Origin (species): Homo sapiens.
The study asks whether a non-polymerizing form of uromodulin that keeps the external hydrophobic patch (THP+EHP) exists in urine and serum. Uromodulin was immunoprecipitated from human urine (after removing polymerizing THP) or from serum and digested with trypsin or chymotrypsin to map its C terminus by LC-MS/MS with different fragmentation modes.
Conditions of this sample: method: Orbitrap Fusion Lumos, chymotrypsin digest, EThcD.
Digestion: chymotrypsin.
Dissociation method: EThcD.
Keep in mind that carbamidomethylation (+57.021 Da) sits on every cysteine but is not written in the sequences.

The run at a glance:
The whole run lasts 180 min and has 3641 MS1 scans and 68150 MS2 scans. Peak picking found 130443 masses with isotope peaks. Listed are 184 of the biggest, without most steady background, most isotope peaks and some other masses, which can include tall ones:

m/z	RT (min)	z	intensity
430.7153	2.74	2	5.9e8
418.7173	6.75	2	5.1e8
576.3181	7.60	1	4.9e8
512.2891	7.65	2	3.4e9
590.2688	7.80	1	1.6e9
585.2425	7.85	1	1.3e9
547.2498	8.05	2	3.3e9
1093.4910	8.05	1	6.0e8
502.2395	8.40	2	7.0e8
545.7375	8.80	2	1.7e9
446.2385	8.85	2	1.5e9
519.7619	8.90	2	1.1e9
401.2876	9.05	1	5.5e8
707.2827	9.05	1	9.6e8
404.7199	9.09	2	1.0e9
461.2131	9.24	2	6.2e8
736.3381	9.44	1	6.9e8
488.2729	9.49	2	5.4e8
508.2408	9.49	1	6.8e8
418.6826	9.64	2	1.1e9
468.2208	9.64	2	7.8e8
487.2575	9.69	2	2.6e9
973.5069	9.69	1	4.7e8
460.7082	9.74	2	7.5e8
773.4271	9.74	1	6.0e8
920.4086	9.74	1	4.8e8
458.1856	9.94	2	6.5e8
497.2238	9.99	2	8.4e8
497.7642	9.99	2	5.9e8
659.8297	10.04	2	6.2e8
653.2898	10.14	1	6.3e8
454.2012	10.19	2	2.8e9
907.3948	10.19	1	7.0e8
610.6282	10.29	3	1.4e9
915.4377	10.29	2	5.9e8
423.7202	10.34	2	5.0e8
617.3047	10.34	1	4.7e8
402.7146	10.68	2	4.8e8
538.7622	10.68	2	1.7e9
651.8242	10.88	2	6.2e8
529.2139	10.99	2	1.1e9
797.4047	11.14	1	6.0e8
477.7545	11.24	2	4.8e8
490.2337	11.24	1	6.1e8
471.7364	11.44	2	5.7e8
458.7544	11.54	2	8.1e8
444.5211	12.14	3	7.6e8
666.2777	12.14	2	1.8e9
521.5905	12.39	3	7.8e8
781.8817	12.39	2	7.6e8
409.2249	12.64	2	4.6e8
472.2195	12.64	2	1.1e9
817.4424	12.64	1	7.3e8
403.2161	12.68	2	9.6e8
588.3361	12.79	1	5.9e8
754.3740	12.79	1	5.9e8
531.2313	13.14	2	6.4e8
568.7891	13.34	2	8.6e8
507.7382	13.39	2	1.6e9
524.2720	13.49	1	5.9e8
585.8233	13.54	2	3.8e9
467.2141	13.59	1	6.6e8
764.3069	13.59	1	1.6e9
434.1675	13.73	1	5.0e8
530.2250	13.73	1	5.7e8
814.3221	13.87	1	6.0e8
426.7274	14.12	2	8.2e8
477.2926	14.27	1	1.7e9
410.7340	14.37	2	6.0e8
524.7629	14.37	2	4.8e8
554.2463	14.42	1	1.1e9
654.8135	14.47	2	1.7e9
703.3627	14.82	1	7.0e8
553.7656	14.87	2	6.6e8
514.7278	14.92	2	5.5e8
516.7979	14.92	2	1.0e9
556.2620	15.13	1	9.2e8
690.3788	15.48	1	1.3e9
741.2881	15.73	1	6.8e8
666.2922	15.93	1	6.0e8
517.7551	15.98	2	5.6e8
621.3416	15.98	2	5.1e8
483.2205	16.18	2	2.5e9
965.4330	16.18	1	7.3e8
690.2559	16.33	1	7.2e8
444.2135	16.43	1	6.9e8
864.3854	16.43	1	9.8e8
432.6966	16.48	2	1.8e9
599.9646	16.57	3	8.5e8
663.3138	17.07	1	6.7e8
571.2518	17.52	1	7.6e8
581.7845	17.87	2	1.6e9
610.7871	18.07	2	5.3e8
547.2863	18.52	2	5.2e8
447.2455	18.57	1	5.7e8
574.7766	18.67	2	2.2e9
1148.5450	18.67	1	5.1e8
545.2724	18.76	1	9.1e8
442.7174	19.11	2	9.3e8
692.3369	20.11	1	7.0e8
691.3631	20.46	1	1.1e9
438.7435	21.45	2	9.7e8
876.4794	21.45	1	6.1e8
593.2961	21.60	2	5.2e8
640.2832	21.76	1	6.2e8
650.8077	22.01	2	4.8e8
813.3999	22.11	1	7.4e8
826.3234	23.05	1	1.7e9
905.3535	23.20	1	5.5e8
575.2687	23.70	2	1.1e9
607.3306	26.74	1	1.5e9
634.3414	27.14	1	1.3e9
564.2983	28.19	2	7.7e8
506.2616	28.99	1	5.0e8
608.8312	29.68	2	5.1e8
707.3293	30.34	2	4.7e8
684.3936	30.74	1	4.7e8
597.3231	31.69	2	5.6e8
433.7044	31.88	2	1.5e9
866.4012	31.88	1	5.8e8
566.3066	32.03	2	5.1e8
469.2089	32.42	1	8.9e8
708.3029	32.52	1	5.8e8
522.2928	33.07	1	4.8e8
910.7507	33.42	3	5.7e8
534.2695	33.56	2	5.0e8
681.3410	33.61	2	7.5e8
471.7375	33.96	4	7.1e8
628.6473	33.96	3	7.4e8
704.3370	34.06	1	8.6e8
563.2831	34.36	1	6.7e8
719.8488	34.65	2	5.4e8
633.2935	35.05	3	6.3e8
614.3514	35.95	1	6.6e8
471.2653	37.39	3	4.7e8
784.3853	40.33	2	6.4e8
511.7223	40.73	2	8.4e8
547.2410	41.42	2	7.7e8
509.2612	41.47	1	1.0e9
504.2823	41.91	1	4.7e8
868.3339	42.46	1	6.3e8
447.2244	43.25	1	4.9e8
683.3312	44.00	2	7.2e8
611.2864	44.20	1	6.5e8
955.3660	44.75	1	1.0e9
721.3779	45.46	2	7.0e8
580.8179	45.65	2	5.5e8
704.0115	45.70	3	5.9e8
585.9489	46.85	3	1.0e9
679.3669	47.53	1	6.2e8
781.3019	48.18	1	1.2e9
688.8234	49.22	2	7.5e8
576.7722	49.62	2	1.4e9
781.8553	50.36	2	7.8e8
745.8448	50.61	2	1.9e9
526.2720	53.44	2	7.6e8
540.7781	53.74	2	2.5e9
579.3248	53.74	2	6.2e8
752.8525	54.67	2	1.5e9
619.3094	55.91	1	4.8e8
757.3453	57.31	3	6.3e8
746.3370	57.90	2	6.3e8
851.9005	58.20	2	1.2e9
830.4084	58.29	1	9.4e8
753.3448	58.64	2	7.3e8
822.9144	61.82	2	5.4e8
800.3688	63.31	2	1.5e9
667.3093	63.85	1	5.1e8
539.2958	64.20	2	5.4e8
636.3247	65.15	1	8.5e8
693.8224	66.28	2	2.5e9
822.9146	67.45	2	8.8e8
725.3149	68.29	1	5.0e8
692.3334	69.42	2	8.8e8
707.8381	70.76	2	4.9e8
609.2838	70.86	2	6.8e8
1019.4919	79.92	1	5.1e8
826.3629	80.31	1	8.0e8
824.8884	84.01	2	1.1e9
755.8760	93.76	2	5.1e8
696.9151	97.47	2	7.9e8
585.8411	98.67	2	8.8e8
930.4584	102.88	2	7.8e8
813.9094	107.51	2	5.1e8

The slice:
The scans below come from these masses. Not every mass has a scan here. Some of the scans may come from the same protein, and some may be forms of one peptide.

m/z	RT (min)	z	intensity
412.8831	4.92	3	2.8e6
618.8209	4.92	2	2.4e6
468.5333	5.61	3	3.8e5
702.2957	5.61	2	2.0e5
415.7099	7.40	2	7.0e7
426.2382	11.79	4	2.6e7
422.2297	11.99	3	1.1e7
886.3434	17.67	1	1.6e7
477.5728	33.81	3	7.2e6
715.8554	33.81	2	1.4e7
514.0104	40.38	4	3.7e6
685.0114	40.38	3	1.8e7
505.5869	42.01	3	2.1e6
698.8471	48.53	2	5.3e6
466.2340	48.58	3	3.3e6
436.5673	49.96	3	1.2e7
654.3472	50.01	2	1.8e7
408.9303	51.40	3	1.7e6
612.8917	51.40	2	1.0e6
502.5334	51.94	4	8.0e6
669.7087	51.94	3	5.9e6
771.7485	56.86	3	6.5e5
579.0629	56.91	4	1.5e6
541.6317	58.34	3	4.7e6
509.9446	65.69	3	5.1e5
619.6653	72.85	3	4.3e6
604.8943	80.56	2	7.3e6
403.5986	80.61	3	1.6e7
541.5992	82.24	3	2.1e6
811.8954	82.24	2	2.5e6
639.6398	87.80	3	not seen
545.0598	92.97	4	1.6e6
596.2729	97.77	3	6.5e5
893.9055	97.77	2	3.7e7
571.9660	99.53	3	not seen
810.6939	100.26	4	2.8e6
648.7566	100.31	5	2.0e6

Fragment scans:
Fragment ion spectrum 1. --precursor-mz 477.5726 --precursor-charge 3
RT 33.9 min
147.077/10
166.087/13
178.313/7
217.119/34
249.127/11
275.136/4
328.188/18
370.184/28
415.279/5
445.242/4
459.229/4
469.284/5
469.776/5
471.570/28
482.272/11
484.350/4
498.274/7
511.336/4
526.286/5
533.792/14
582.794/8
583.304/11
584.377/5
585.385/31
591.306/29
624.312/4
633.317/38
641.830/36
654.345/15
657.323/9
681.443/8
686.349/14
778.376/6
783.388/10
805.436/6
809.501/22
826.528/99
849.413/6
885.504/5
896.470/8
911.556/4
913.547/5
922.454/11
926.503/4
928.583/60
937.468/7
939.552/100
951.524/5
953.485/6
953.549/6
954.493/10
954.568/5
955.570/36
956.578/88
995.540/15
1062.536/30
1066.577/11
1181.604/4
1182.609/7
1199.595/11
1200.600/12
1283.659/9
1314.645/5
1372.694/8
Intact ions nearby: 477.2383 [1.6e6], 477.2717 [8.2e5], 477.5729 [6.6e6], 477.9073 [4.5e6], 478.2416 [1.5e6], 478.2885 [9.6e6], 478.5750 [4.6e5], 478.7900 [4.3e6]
ID: TNHRGAEIVADTF
Certainty: 99%
Competing matches: nothing close
From: Putative hydrolase DDAH2 (DDAH2, O95865)
Identified fragments: 633.317: b12++; 641.830: c12++; 1062.536: z10; 591.306: c11++; 370.184: c3; 471.570: parent-H2O+++; 654.345: c6; 995.540: c9; 533.792: c10++; 166.087: y1; 1200.600: z11+H; 922.454: y9; 1066.577: c10; 1199.595: z11; 249.127: y2-H2O; 583.304: c5; 783.388: c7; 657.323: z12++; 582.794: b11++; 896.470: c8; 498.274: c9++; 778.376: z7; 849.413: z8; 526.286: c4; 1314.645: z12+H; 1181.604: c11; 624.312: b12-H2O++

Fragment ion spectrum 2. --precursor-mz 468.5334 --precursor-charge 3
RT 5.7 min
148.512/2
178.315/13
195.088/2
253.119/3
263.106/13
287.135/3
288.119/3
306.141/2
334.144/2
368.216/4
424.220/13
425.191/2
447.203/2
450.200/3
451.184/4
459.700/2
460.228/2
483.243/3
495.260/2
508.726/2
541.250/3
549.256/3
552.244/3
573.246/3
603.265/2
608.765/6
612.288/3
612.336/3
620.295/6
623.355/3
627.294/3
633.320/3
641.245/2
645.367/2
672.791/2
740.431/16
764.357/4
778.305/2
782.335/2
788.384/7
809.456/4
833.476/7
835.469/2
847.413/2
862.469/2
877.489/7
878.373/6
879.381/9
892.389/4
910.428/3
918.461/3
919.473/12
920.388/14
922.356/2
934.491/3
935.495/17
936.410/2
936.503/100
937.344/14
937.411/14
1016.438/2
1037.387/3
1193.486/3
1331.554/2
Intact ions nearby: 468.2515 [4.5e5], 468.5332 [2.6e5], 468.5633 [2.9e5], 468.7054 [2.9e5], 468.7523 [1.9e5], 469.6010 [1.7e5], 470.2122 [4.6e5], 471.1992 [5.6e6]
ID: GHRDSGHHDEAW
Certainty: 90%
Competing matches: nothing close
From: Beta-galactosidase (GLB1, P16278)
Identified fragments: 608.765: c11++; 764.357: c7; 368.216: c3; 1037.387: z9; 483.243: c4; 1193.486: z10; 573.246: c10++; 627.294: c6; 641.245: z5; 778.305: z6; 1331.554: z11+H; 922.356: z8; 1016.438: c9; 195.088: b2; 508.726: c9++

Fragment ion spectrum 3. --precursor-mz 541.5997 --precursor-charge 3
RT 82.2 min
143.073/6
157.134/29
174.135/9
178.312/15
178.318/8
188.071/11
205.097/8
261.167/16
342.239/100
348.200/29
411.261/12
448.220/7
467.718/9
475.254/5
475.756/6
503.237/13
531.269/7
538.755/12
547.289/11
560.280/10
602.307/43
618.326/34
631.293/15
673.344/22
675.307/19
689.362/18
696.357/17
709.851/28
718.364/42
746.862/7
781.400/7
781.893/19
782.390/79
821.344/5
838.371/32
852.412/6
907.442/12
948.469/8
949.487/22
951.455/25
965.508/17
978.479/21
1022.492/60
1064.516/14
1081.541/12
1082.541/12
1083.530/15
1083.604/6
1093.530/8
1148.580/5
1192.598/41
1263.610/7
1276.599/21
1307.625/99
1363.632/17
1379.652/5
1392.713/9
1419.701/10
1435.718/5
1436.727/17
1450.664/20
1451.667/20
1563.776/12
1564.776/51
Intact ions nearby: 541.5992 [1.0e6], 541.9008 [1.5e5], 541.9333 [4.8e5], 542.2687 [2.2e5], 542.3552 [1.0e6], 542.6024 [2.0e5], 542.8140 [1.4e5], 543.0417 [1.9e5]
ID: RSSDPDYLAAVDKW
Certainty: 99%
Competing matches: nothing close
From: Beta-galactosidase (GLB1, P16278)
Identified fragments: 1307.625: c12; 1022.492: c9; 602.307: z5; 718.364: c13++; 1192.598: c11; 618.326: y5; 838.371: c7; 348.200: c3; 709.851: b13++; 951.455: c8; 673.344: z6; 949.487: z8; 1276.599: z11; 1451.667: z13+H; 1450.664: z13; 675.307: c6; 689.362: y6; 1363.632: z12; 965.508: y8; 261.167: c2; 1064.516: z9; 503.237: b9++; 538.755: b10++; 547.289: y4; 560.280: c5; 467.718: b8++; 174.135: c1; 205.097: y1; 1093.530: c10; 448.220: y3; 531.269: z4; 475.756: z8++ isotope; 821.344: b7; 1379.652: y12; 1435.718: c13; 475.254: z8++

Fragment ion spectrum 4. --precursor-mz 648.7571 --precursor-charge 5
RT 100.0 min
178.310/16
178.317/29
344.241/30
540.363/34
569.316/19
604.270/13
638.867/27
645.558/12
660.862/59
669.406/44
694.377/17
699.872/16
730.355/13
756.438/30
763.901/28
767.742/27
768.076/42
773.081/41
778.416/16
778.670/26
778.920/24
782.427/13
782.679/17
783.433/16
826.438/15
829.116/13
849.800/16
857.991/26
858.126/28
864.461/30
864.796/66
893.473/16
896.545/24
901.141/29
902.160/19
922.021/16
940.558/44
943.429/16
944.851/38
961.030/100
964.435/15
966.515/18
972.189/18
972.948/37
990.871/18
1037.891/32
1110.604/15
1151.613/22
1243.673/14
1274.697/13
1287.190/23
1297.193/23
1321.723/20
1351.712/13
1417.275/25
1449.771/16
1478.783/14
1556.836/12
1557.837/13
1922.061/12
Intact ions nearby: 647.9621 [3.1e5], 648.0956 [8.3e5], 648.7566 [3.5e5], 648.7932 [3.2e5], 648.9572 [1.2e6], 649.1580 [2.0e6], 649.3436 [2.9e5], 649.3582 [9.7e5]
ID: IRGVPESLASGEGAGAGLPALDLAKAQREHGVL
Certainty: 90%
Competing matches: nothing close
From: Putative hydrolase DDAH2 (DDAH2, O95865)
Identified fragments: 961.030: c21++; 660.862: z12++; 669.406: c6; 940.558: c9; 768.076: z24+++ isotope; 773.081: y24+++; 944.851: c29+++; 540.363: c5; 756.438: c7; 344.241: c3; 901.141: z28+++; 763.901: c17++; 858.126: z27+++; 767.742: z24+++; 857.991: z16++; 1321.723: z12+H; 990.871: y31+++; 966.515: z30+++; 694.377: z6; 783.433: c25+++; 699.872: c15++; 893.473: z8; 849.800: c27+++; 922.021: z18++; 1110.604: c24++; 829.116: z26+++

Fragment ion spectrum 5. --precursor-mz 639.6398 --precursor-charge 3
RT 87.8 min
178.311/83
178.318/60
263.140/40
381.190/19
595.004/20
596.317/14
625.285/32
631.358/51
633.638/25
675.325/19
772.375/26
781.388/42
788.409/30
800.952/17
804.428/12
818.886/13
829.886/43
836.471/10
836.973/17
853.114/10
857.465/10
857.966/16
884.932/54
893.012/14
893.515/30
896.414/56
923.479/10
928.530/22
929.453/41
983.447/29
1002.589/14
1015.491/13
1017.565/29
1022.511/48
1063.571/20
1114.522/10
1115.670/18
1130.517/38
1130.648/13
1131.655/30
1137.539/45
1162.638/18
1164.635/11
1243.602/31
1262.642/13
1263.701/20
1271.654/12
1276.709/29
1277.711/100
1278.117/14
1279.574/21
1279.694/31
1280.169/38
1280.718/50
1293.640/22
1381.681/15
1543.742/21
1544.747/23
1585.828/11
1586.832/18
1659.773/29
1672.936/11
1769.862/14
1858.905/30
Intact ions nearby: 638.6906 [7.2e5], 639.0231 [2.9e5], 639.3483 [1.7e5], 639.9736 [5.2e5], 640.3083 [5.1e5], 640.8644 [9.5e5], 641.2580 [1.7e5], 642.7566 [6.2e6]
ID: EIDYSRDSFLKDGQPF
Certainty: 99%
Competing matches: nothing close
From: Beta-galactosidase (GLB1, P16278)
Identified fragments: 896.414: c7; 884.932: c15++; 1022.511: z9; 1137.539: z10; 829.886: z14++; 781.388: c6; 263.140: y2; 1130.517: c9; 625.285: c5; 1243.602: c10; 788.409: z7; 1659.773: z14+H; 983.447: c8; 772.375: c13++; 633.638: parent-H2O+++; 1544.747: z13+H; 1293.640: z11; 1543.742: c13; 675.325: z6; 1381.681: z12+H; 1769.862: y15-H2O; 818.886: b14-H2O++; 804.428: y7

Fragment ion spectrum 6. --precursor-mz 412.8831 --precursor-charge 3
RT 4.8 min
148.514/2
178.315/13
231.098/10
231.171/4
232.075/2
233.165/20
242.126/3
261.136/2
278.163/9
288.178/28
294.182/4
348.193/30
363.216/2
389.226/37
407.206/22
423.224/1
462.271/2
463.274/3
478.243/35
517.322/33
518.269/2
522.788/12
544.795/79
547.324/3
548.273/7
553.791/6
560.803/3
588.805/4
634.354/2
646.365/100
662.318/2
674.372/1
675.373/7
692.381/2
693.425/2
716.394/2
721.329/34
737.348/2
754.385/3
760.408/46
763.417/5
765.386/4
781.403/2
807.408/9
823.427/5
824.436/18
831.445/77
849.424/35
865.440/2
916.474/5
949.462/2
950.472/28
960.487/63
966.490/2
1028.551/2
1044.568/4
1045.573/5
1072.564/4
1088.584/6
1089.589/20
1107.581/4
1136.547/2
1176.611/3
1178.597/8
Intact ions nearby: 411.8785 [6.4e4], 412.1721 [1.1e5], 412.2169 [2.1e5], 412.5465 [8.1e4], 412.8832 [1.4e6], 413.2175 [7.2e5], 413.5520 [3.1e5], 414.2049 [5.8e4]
ID: NRTKENAEKF
Certainty: 99%
Competing matches: nothing close
From: Ketimine reductase mu-crystallin (CRYM, Q14894)
Identified fragments: 646.365: c5; 544.795: c9++; 831.445: c7; 960.487: c8; 760.408: c6; 389.226: c3; 478.243: z4; 849.424: z7; 721.329: z6; 517.322: c4; 288.178: c2; 950.472: z8; 407.206: z3; 278.163: z2; 553.791: z9++; 1088.584: c9; 1107.581: z9+H; 294.182: y2; 949.462: y8-NH3; 737.348: y6; 865.440: y7; 966.490: y8; 423.224: y3

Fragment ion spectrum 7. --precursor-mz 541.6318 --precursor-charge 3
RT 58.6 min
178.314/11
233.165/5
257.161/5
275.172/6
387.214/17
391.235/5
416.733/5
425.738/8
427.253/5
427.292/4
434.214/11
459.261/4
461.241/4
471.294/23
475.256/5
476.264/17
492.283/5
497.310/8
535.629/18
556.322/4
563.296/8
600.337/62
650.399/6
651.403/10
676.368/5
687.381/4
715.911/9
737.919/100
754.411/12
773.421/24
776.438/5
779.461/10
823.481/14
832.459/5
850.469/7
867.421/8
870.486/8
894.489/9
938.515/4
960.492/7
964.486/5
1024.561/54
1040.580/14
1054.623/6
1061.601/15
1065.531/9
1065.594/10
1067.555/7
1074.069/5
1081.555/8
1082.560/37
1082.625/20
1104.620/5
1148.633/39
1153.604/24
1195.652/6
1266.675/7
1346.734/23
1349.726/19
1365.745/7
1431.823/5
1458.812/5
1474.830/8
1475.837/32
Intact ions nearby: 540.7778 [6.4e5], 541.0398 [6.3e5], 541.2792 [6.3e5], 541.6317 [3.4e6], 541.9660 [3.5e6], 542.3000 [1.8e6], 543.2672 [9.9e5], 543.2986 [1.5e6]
ID: EKVPEGPIPPSTPKF
Certainty: 99%
Competing matches: nothing close
From: Beta-galactosidase (GLB1, P16278)
Identified fragments: 737.919: c14++; 600.337: c5; 1024.561: z10; 1148.633: c11; 1475.837: y14-H2O; 773.421: y7; 1153.604: z11; 471.294: c4; 1346.734: c13; 1349.726: z13; 535.629: parent-H2O+++; 387.214: y7++; 476.264: z4; 1061.601: c10; 1040.580: y10; 754.411: c7; 870.486: z8; 1474.830: c14; 425.738: b8++; 563.296: z5; 1365.745: y13; 850.469: b8; 1266.675: y12; 275.172: c2; 832.459: b8-H2O; 492.283: y4; 676.368: y6; 391.235: y3; 416.733: b8-H2O++; 475.256: y4-NH3

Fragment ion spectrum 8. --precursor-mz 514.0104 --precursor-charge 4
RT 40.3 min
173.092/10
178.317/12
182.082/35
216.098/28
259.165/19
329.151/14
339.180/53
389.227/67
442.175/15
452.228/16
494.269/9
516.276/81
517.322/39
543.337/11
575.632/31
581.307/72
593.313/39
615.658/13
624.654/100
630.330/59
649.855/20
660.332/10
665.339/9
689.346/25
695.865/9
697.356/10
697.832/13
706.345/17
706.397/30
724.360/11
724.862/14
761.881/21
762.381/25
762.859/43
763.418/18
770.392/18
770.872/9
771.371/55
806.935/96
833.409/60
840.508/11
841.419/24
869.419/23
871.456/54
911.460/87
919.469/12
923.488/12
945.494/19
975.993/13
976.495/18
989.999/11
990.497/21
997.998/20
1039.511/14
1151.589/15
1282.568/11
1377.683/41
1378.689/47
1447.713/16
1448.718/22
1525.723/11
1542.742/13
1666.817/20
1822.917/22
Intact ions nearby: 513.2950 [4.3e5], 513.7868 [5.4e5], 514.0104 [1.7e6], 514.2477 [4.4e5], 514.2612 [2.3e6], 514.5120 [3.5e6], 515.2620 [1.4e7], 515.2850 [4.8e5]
ID: SQRKCEPKGPLINSEFY
Certainty: 99%
Competing matches: nothing close
From: Beta-galactosidase (GLB1, P16278)
Identified fragments: 624.654: b16+++; 806.935: c14++; 911.460: z15++; 516.276: c8++; 581.307: c15+++; 389.227: c3; 833.409: z14++; 630.330: c16+++; 871.456: c15++; 339.180: c5++; 1378.689: z12+H; 1377.683: z12; 517.322: c4; 593.313: c10++; 182.082: y1; 575.632: b15+++; 706.397: c12++; 216.098: b2; 689.346: z12++; 841.419: y14++; 869.419: z7; 1822.917: z15+H; 649.855: c11++; 1666.817: z14+H; 259.165: c4++; 763.418: c13++; 452.228: c7++; 1151.589: z10; 442.175: z3; 1039.511: y9; 329.151: y2; 919.469: y15++; 697.356: y12++; 660.332: b5

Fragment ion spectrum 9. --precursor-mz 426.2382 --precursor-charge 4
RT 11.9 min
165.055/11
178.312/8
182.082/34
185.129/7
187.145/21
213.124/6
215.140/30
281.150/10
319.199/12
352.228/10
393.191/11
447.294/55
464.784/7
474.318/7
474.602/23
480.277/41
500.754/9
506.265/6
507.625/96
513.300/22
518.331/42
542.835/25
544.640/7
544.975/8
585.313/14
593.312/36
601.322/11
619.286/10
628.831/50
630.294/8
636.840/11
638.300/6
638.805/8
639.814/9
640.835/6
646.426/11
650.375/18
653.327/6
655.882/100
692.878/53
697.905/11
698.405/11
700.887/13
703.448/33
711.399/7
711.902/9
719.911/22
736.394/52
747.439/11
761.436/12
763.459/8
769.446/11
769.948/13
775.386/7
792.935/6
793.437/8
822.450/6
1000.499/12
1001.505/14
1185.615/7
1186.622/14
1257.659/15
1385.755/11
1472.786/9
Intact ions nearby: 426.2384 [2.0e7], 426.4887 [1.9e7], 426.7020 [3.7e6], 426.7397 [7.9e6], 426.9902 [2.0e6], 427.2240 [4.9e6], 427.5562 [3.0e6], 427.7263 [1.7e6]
ID: unassigned

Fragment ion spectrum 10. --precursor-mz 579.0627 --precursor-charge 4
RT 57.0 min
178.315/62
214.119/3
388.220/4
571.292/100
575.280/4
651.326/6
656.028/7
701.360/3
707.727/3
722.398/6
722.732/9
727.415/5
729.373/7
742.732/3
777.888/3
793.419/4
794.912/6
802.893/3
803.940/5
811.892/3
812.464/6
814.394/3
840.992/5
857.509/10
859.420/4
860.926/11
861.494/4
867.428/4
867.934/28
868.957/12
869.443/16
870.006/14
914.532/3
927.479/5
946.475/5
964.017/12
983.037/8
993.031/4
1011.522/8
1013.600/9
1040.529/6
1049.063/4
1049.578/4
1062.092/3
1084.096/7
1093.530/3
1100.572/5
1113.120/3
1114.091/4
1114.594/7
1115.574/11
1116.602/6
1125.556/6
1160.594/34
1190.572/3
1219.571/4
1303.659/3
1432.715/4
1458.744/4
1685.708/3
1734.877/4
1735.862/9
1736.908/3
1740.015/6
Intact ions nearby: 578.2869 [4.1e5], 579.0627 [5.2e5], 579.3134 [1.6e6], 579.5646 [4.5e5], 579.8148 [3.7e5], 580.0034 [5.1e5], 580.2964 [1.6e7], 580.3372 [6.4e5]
ID: AELGEVIKGVKPAHCEKTTVF
Certainty: 90%
Competing matches: nothing close
From: Ketimine reductase mu-crystallin (CRYM, Q14894)
Identified fragments: 964.017: z17++; 857.509: c8; 1013.600: c10; 722.732: c20+++ isotope; 983.037: c18++; 729.373: z13++; 651.326: z11++; 722.398: c20+++; 803.940: c15++; 388.220: c4; 1049.063: z19++; 793.419: z14++; 1458.744: z13+H; 742.732: z20+++; 914.532: c9

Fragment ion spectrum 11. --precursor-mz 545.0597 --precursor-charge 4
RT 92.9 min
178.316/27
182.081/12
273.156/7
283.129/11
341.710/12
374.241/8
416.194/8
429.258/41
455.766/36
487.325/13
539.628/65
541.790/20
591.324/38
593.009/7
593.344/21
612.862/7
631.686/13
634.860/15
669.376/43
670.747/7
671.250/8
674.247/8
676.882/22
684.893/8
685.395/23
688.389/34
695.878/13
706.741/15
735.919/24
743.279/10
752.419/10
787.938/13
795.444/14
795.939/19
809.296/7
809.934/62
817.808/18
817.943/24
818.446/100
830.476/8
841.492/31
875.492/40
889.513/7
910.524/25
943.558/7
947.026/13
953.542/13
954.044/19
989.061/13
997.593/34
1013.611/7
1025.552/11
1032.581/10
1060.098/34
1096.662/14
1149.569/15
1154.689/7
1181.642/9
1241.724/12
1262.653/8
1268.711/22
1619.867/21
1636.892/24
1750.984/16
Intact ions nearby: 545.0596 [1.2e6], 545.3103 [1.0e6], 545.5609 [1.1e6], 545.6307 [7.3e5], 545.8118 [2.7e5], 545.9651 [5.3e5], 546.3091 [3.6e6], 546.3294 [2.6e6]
ID: SPARRPEVDGVRKALQDLGL
Certainty: 99%
Competing matches: nothing close
From: Putative hydrolase DDAH2 (DDAH2, O95865)
Identified fragments: 669.376: c12++; 429.258: c4; 875.492: z16++; 591.324: c11++; 455.766: c8++; 997.593: z9; 688.389: c19+++; 841.492: z8; 910.524: c8; 1268.711: z12; 593.344: c16+++; 541.790: c10++; 954.044: z17++ isotope; 1750.984: z16+H; 634.860: z12++; 1096.662: z10; 989.061: z18++; 631.686: c17+++; 947.026: c17++; 953.542: z17++; 341.710: c6++; 1025.552: c9; 1181.642: c11; 273.156: c3; 1154.689: z11+H; 889.513: c16++; 1013.611: y9

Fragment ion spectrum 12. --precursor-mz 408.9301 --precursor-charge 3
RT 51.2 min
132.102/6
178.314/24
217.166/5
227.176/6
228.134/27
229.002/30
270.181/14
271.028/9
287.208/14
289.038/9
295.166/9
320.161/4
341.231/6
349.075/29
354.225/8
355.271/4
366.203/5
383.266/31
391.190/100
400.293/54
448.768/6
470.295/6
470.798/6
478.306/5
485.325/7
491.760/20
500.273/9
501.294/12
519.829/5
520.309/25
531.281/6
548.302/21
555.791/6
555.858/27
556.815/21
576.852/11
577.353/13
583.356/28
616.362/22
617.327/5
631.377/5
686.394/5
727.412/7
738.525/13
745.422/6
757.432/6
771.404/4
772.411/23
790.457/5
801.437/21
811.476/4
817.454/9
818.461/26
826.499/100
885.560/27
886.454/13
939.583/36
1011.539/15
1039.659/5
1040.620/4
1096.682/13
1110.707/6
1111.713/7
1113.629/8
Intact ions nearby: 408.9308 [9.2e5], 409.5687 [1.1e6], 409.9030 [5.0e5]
ID: LGVLLPKM(+15.99)KPL
Certainty: 99%
Competing matches: nothing close
From: Beta-galactosidase (GLB1, P16278)
Identified fragments: 826.499: z7; 400.293: c4; 939.583: z8; 383.266: b4; 555.858: c10++; 885.560: c8; 616.362: z5; 287.208: c3; 270.181: b3; 1096.682: z10+H; 738.525: c7; 1111.713: c10 isotope; 341.231: z3; 1110.707: c10; 470.798: z8++ isotope; 132.102: y1; 470.295: z8++; 1039.659: z9+H; 478.306: y8++; 519.829: z9++; 355.271: a4

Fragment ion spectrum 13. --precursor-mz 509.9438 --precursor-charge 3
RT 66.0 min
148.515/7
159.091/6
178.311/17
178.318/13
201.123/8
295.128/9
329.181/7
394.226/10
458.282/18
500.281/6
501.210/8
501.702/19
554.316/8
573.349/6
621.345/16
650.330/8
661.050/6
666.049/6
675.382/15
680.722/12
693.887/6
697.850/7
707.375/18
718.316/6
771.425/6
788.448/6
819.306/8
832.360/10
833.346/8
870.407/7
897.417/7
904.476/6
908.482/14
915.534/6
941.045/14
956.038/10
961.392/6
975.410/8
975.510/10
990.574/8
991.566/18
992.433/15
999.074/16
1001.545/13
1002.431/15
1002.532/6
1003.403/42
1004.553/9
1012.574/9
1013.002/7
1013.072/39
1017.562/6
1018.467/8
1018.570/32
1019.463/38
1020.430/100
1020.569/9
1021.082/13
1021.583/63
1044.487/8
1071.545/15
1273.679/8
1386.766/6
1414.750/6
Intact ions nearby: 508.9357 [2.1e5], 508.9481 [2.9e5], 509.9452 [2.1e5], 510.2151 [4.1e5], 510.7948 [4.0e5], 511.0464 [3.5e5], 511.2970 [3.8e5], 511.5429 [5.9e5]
ID: NLGRYWPARGPQL
Certainty: 55%
Competing matches: another sequence or form, probability 45%
From: Beta-galactosidase (GLB1, P16278), if the peptide is right
Identified fragments: 707.375: c12++; 458.282: c4; 621.345: c5; 1071.545: z9; 908.482: z8; 975.510: c8; 554.316: z5; 904.476: c7; 159.091: imm. W

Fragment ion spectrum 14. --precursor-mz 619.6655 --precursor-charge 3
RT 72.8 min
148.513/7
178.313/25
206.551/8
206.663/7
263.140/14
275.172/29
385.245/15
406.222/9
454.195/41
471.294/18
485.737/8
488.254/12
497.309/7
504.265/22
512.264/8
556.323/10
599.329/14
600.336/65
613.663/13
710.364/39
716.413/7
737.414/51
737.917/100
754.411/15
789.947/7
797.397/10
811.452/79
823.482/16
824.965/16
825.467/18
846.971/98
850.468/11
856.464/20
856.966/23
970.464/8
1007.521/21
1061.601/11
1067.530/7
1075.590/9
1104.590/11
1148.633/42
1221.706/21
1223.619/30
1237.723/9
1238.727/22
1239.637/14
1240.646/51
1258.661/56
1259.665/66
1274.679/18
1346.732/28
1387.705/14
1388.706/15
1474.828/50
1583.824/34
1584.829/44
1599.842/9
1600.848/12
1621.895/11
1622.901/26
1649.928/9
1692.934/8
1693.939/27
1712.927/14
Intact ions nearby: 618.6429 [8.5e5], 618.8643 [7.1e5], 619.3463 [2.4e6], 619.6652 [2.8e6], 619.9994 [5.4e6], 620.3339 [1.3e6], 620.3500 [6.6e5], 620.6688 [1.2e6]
Against scan 7, the neutral mass is about 234.10 Da heavier. Shared peaks include that scan's c4, c5, c7, c10, c11, c13, c14 and c14++. Moved by the same mass, divided by the ion's charge: scan 7's y7 to 1007.521 (y9 here), y7++ to 504.265 (y9++ here), y10 to 1274.679 (y12 here), y13 to 1599.842 (y15 here), z4 to 710.364 (z6 here).
ID: EKVPEGPIPPSTPKFAY
Certainty: 99%
Competing matches: nothing close
From: Beta-galactosidase (GLB1, P16278)
Identified fragments: 737.917: c14++; 846.971: c16++; 811.452: c15++; 1259.665: z12+H; 600.336: c5; 1258.661: z12; 1474.828: c14; 1584.829: z15+H; 1148.633: c11; 710.364: z6; 1583.824: z15; 275.172: c2; 1346.732: c13; 856.966: z16++ isotope; 504.265: y9++; 1007.521: y9; 856.464: z16++; 1274.679: y12; 471.294: c4; 754.411: c7; 1388.706: z13+H; 599.329: c5-H; 1712.927: z16+H; 1387.705: z13; 613.663: parent-H2O+++; 1600.848: y15 isotope; 1061.601: c10; 1104.590: z10; 1621.895: c15; 850.468: b8; 797.397: z7; 1599.842: y15; 512.264: z4; 1692.934: c16

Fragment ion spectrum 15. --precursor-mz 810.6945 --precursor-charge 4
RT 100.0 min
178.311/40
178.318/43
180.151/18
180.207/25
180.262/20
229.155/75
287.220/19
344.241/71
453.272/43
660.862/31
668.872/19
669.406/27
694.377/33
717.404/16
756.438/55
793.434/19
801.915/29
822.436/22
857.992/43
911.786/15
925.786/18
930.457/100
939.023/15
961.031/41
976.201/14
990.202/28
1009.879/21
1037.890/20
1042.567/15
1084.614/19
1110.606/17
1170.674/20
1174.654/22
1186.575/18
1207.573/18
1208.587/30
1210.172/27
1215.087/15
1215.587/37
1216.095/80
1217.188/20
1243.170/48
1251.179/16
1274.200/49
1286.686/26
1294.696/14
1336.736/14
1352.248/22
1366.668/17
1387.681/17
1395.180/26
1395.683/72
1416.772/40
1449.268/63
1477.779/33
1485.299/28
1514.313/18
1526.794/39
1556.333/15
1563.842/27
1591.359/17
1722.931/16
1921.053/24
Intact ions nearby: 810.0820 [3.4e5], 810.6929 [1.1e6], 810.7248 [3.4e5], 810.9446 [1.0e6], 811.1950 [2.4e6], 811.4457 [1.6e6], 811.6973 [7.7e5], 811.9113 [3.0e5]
Same neutral mass as scan 4, in a different charge state and at about the same time. Recurring here: that scan's c3, c6, c7, c21++, c24++, z6, z12++ and z16++.
ID: IRGVPESLASGEGAGAGLPALDLAKAQREHGVL
Certainty: 99%
Competing matches: nothing close
From: Putative hydrolase DDAH2 (DDAH2, O95865)
Identified fragments: 344.241: c3; 1449.268: z30++; 756.438: c7; 1274.200: c27++; 1243.170: z26++; 857.992: z16++; 961.031: c21++; 1416.772: c29++; 1526.794: c17; 1477.779: z31++; 694.377: z6; 660.862: z12++; 1485.299: c30++; 1210.172: c26++; 1563.842: y32++; 669.406: c6; 1286.686: z27++; 1921.053: c21; 822.436: z7; 1352.248: c28++; 1174.654: c25++; 668.872: y12++; 287.220: c2; 1084.614: c11; 1110.606: c24++; 717.404: z13++; 1251.179: y26++; 1042.567: c32+++; 1336.736: y12; 1294.696: y27++

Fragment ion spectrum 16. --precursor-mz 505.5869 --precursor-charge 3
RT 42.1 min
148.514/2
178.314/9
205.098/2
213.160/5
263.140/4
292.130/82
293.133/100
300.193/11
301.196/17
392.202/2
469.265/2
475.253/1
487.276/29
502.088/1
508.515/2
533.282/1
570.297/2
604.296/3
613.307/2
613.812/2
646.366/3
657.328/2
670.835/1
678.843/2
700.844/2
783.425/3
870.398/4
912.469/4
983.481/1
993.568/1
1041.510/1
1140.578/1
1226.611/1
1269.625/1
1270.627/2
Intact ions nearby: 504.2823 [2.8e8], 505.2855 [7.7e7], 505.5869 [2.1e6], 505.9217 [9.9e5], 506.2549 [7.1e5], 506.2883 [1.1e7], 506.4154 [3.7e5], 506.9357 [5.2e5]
ID: SAAEVEEHLRSSSL
Certainty: 90%
Competing matches: nothing close
From: Ketimine reductase mu-crystallin (CRYM, Q14894)
Identified fragments: 870.398: c8; 912.469: z8; 604.296: c6; 783.425: z7; 646.366: z6; 657.328: c12++; 700.844: c13++; 613.812: c11++; 678.843: y12++; 570.297: c10++; 1270.627: z11+H; 1041.510: z9; 670.835: z12++; 1140.578: z10; 983.481: c9; 533.282: z5; 1226.611: c11; 1269.625: z11; 475.253: c5

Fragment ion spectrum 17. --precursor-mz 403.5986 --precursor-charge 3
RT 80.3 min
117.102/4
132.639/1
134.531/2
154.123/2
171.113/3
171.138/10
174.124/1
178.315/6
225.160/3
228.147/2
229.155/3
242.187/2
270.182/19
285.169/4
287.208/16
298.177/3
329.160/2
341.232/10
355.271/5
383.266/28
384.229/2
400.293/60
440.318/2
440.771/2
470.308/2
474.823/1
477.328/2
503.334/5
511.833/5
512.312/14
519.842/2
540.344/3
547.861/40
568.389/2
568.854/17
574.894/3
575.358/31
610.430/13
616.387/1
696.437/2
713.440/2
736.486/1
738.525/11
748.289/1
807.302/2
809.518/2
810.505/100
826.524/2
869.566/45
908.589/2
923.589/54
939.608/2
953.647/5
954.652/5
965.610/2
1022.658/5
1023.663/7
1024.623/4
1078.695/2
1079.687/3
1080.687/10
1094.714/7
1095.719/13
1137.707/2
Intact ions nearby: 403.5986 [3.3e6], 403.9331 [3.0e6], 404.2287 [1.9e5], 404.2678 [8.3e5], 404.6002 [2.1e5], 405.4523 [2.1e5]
Against scan 12, this peptide measures about 15.99 Da lighter. Recurring here: that scan's b3, b4, c3, c4, c7 and z3. Shifted by that mass, divided by the ion's charge: scan 12's c8 to 869.566, c10 to 1094.714, c10++ to 547.861, y8++ to 470.308, z7 to 810.505.
ID: LGVLLPKMKPL
Certainty: 99%
Competing matches: nothing close
From: Beta-galactosidase (GLB1, P16278)
Identified fragments: 810.505: z7; 400.293: c4; 923.589: z8; 869.566: c8; 547.861: c10++; 383.266: b4; 270.182: b3; 287.208: c3; 610.430: c6; 738.525: c7; 1080.687: z10+H; 341.232: z3; 1023.663: z9+H; 1094.714: c10; 1022.658: z9; 511.833: z9++; 355.271: a4; 1079.687: z10; 229.155: y2; 540.344: z10++; 171.113: b2; 470.308: y8++; 519.842: y9++; 826.524: y7; 713.440: y6; 939.608: y8; 242.187: a3; 616.387: y5

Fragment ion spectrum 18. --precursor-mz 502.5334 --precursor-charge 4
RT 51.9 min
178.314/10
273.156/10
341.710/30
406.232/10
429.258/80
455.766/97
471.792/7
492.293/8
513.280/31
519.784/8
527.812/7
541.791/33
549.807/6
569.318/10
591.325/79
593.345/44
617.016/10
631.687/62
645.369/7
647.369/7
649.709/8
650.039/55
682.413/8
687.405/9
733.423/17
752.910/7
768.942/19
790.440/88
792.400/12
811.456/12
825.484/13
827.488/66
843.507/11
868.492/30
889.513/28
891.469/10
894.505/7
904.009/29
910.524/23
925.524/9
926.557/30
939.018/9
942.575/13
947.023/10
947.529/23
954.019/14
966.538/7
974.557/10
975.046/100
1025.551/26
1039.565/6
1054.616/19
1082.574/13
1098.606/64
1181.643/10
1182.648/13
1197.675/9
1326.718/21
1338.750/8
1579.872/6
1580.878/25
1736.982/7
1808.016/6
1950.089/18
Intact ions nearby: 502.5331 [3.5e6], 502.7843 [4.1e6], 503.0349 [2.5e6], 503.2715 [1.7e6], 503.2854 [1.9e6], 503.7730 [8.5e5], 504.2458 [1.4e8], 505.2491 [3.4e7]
Against scan 11, the neutral mass is about 170.11 Da lighter. Recurring here: that scan's c9, c10++, c11, c11++, c16++, c16+++, c17++ and c17+++. Moved by the same mass, divided by the ion's charge: that scan's y9 to 843.507 (y7 here), z9 to 827.488 (z7 here), z10 to 926.557 (z8 here), z12 to 1098.606 (z10 here), z12++ to 549.807 (z10++ here).
ID: SPARRPEVDGVRKALQDL
Certainty: 98%
Competing matches: nothing close
From: Putative hydrolase DDAH2 (DDAH2, O95865)
Identified fragments: 455.766: c8++; 790.440: z14++; 429.258: c4; 591.325: c11++; 827.488: z7; 1098.606: z10; 631.687: c17+++; 593.345: c16+++; 541.791: c10++; 513.280: c9++; 868.492: z15++; 926.557: z8; 341.710: c6++; 904.009: z16++; 889.513: c16++; 1025.551: c9; 1580.878: z14+H; 910.524: c8; 1326.718: z12; 768.942: c14++; 733.423: c13++; 825.484: c15++; 1082.574: c10; 1182.648: c11 isotope; 942.575: y8; 811.456: c7; 843.507: y7; 1181.643: c11; 406.232: c7++; 947.023: c17++; 273.156: c3; 687.405: y6; 1197.675: z11; 682.413: c6; 492.293: z9++; 471.792: y8++; 1736.982: z15+H; 1808.016: z16+H; 549.807: z10++; 1579.872: z14

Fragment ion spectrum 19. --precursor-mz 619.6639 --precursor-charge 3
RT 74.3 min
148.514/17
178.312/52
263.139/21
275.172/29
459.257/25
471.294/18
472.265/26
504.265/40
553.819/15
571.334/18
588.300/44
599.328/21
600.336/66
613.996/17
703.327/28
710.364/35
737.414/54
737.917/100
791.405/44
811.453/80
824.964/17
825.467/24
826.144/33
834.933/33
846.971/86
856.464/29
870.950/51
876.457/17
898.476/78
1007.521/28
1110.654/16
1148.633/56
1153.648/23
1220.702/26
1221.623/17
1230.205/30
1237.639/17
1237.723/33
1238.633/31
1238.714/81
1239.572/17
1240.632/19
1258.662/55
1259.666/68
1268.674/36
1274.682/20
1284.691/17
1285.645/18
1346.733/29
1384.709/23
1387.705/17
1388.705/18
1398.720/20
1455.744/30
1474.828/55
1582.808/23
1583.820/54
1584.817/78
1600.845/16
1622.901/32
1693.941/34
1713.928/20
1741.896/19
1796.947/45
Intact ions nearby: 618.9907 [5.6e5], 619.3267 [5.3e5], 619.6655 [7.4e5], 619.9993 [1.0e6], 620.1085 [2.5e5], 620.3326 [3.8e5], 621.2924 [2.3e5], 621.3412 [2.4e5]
Same precursor as scan 14. Shared peaks include scan 14's y9, y9++, y12, z6, z12, z13, z15 and z16++.
ID: EKVPEGPIPPSTPKFAY
Certainty: 99%
Competing matches: nothing close
From: Beta-galactosidase (GLB1, P16278)
Identified fragments: 737.917: c14++; 846.971: c16++; 811.453: c15++; 1584.817: z15 isotope; 1259.666: z12+H; 600.336: c5; 1148.633: c11; 1258.662: z12; 1474.828: c14; 1583.820: z15; 504.265: y9++; 710.364: z6; 275.172: c2; 856.464: z16++; 1346.733: c13; 1007.521: y9; 1582.808: y15-NH3; 599.328: c5-H; 1274.682: y12; 1388.705: z13+H; 471.294: c4; 613.996: parent-NH3+++; 1387.705: z13

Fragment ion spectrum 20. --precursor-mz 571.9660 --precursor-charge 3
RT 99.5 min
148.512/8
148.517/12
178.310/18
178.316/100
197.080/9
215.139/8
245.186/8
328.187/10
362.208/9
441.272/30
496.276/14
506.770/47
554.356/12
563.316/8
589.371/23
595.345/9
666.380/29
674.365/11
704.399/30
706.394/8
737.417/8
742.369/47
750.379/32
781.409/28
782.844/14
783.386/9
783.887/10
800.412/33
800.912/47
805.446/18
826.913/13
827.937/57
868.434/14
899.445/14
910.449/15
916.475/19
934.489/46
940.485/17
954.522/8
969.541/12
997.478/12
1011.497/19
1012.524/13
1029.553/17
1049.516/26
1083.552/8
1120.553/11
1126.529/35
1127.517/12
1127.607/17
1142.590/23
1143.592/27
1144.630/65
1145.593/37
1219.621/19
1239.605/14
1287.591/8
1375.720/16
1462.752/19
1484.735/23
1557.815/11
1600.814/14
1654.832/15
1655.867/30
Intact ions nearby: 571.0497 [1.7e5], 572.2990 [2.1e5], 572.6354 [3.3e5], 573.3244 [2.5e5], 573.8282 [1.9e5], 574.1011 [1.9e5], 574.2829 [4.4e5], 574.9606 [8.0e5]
ID: TIFPLDTEDAVRSHL
Certainty: 99%
Competing matches: nothing close
From: Beta-galactosidase (GLB1, P16278)
Identified fragments: 742.369: z13++; 800.912: c14++ isotope; 934.489: c8; 1126.529: z10; 800.412: c14++; 750.379: y13++; 704.399: c6; 666.380: z6; 781.409: z7; 1049.516: c9; 1484.735: z13+H; 589.371: c5; 1462.752: c13; 1011.497: z9; 1219.621: c11; 805.446: c7; 1375.720: c12; 910.449: z8; 899.445: b8-H2O; 1239.605: z11; 496.276: z4; 1120.553: c10; 783.887: b14-NH3++ isotope; 595.345: z5; 783.386: b14-NH3++; 362.208: b3; 215.139: b2

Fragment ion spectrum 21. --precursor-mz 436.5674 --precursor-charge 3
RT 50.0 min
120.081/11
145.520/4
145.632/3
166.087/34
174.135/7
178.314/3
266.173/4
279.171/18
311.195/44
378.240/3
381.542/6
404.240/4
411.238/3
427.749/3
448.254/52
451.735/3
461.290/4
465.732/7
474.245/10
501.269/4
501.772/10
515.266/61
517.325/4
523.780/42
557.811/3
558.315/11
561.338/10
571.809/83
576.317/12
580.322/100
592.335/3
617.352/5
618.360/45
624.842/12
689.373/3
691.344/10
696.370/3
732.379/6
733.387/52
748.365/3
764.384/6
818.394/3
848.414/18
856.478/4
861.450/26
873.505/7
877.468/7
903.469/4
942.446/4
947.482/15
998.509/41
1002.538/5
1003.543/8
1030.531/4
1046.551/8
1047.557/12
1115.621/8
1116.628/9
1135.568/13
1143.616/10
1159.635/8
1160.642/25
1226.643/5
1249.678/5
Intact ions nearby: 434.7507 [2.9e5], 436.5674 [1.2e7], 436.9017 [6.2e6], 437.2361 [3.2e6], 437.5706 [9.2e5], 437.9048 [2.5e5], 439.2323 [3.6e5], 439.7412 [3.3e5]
ID: RHHLGDDVVLF
Certainty: 99%
Competing matches: nothing close
From: Beta-galactosidase (GLB1, P16278)
Identified fragments: 580.322: c10++; 571.809: b10++; 515.266: b9++; 448.254: c3; 733.387: c6; 618.360: c5; 311.195: c2; 523.780: c9++; 998.509: z9; 166.087: y1; 861.450: z8; 279.171: y2; 848.414: c7; 947.482: c8; 1135.568: z10; 576.317: z5; 120.081: imm. F; 561.338: c4; 691.344: z6; 474.245: c8++; 1046.551: c9; 1159.635: c10; 465.732: b8++; 877.468: y8; 174.135: c1; 764.384: y7; 732.379: c6-H; 617.352: c5-H; 266.173: a2; 461.290: z4; 748.365: z7; 378.240: y3; 592.335: y5

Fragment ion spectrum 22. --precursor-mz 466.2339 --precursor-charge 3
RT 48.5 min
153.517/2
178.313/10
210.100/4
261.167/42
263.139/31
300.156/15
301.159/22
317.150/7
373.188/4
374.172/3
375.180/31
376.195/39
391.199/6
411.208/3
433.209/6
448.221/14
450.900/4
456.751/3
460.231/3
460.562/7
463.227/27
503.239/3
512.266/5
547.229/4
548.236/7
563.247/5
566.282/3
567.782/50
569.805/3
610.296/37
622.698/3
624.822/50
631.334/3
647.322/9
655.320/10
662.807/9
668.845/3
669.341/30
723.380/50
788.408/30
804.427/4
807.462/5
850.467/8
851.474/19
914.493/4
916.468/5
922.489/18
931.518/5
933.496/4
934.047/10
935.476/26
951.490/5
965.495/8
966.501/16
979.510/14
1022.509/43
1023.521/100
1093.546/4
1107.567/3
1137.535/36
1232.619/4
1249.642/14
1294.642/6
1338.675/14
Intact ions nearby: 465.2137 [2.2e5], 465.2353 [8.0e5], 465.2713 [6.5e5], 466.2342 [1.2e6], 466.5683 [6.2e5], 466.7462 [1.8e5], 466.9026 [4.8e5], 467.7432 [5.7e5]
Relative to scan 5, this peptide measures about 520.22 Da lighter. The peaks in common include that scan's y2, y7, z7, z9 and z10. Shifted by that mass: that scan's c6 to 261.167 (c2 here), c7 to 376.195 (c3 here), c8 to 463.227 (c4 here), c9 to 610.296 (c5 here), c10 to 723.380 (c6 here).
ID: SRDSFLKDGQPF
Certainty: 99%
Competing matches: nothing close
From: Beta-galactosidase (GLB1, P16278)
Identified fragments: 1023.521: c9; 624.822: c11++; 723.380: c6; 567.782: b10++; 1022.509: z9; 261.167: c2; 376.195: c3; 610.296: c5; 1137.535: z10; 375.180: z3; 263.139: y2; 788.408: z7; 463.227: c4; 935.476: z8; 851.474: c7; 966.501: c8; 448.221: y4; 647.322: z11++; 850.467: c7-H; 965.495: c8-H; 548.236: z5+H; 460.562: parent-NH3+++; 391.199: y3; 1294.642: z11+H; 433.209: z4+H; 512.266: c9++; 563.247: y5; 951.490: y8; 804.427: y7; 373.188: y3-H2O; 547.229: z5; 460.231: parent-H2O+++; 374.172: y3-NH3

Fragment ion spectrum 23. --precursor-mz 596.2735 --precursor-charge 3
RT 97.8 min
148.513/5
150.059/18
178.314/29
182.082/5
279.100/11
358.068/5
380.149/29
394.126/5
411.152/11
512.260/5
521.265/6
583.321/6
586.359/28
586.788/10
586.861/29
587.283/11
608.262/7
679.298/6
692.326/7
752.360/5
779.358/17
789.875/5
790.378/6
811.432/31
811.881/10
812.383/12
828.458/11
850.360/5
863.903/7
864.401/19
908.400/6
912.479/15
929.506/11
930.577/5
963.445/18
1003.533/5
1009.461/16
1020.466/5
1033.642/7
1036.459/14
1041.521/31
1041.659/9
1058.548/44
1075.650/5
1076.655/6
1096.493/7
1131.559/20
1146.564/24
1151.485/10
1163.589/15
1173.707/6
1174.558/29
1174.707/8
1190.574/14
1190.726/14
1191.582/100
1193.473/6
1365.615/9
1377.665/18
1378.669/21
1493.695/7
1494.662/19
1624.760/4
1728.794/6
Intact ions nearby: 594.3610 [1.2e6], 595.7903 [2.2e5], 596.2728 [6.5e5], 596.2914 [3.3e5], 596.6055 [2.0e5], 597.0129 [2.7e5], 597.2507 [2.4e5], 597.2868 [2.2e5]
ID: DYDAPLSEAGDLTEKY
Certainty: 99%
Competing matches: nothing close
From: Beta-galactosidase (GLB1, P16278)
Identified fragments: 1378.669: z13+H; 1494.662: c14; 1377.665: z13; 779.358: c7; 1009.461: z9; 1036.459: c10; 812.383: c15++ isotope; 279.100: b2; 411.152: c3; 811.881: c15++; 1151.485: c11; 1365.615: c13; 1096.493: z10; 1493.695: z14+H; 692.326: c6; 908.400: c8; 182.082: y1; 752.360: z6; 394.126: b3

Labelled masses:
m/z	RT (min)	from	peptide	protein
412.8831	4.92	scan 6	NRTKENAEKF	CRYM
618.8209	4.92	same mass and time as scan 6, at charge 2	NRTKENAEKF	CRYM
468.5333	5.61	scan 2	GHRDSGHHDEAW	GLB1
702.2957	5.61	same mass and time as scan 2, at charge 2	GHRDSGHHDEAW	GLB1
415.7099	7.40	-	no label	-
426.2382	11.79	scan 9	no label	-
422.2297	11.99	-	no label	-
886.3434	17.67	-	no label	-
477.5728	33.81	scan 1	TNHRGAEIVADTF	DDAH2
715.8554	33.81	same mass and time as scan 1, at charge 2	TNHRGAEIVADTF	DDAH2
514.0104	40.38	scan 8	SQRKCEPKGPLINSEFY	GLB1
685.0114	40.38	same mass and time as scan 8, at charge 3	SQRKCEPKGPLINSEFY	GLB1
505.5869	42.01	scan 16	SAAEVEEHLRSSSL	CRYM
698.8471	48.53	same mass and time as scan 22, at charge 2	SRDSFLKDGQPF	GLB1
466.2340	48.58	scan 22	SRDSFLKDGQPF	GLB1
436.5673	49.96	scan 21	RHHLGDDVVLF	GLB1
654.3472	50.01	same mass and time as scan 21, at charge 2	RHHLGDDVVLF	GLB1
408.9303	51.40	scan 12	LGVLLPKM(+15.99)KPL	GLB1
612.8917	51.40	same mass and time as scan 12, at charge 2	LGVLLPKM(+15.99)KPL	GLB1
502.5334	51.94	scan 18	SPARRPEVDGVRKALQDL	DDAH2
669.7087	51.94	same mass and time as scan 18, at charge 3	SPARRPEVDGVRKALQDL	DDAH2
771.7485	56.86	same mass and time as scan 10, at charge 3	AELGEVIKGVKPAHCEKTTVF	CRYM
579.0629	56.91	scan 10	AELGEVIKGVKPAHCEKTTVF	CRYM
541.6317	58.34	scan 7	EKVPEGPIPPSTPKF	GLB1
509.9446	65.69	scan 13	NLGRYWPARGPQL (uncertain)	GLB1, if the peptide is right
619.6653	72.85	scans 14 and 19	EKVPEGPIPPSTPKFAY	GLB1
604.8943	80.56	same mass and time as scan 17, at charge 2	LGVLLPKMKPL	GLB1
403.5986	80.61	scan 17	LGVLLPKMKPL	GLB1
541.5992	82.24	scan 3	RSSDPDYLAAVDKW	GLB1
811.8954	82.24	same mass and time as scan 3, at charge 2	RSSDPDYLAAVDKW	GLB1
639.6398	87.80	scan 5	EIDYSRDSFLKDGQPF	GLB1
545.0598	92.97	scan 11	SPARRPEVDGVRKALQDLGL	DDAH2
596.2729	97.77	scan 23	DYDAPLSEAGDLTEKY	GLB1
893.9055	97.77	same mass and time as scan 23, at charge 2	DYDAPLSEAGDLTEKY	GLB1
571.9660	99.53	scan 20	TIFPLDTEDAVRSHL	GLB1
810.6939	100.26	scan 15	IRGVPESLASGEGAGAGLPALDLAKAQREHGVL	DDAH2
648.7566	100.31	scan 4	IRGVPESLASGEGAGAGLPALDLAKAQREHGVL	DDAH2

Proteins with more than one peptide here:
- Scans 1, 4, 11, 15 and 18: 4 peptides of Putative hydrolase DDAH2 (DDAH2, O95865). These scans cover residues 16-48, 93-112 and 144-156 of its 285 residues.
- Scans 2, 3, 5, 7, 8, 12, 14, 17, 19, 20, 21, 22 and 23: 11 peptides of Beta-galactosidase (GLB1, P16278). These scans cover residues 33-48, 148-172, 208-218, 254-270, 332-347, 358-374, 510-524 and 528-539 of its 677 residues. Scan 13 may belong here too.
- Scans 6, 10 and 16: 3 peptides of Ketimine reductase mu-crystallin (CRYM, Q14894). These scans cover residues 9-22, 168-177 and 270-290 of its 314 residues.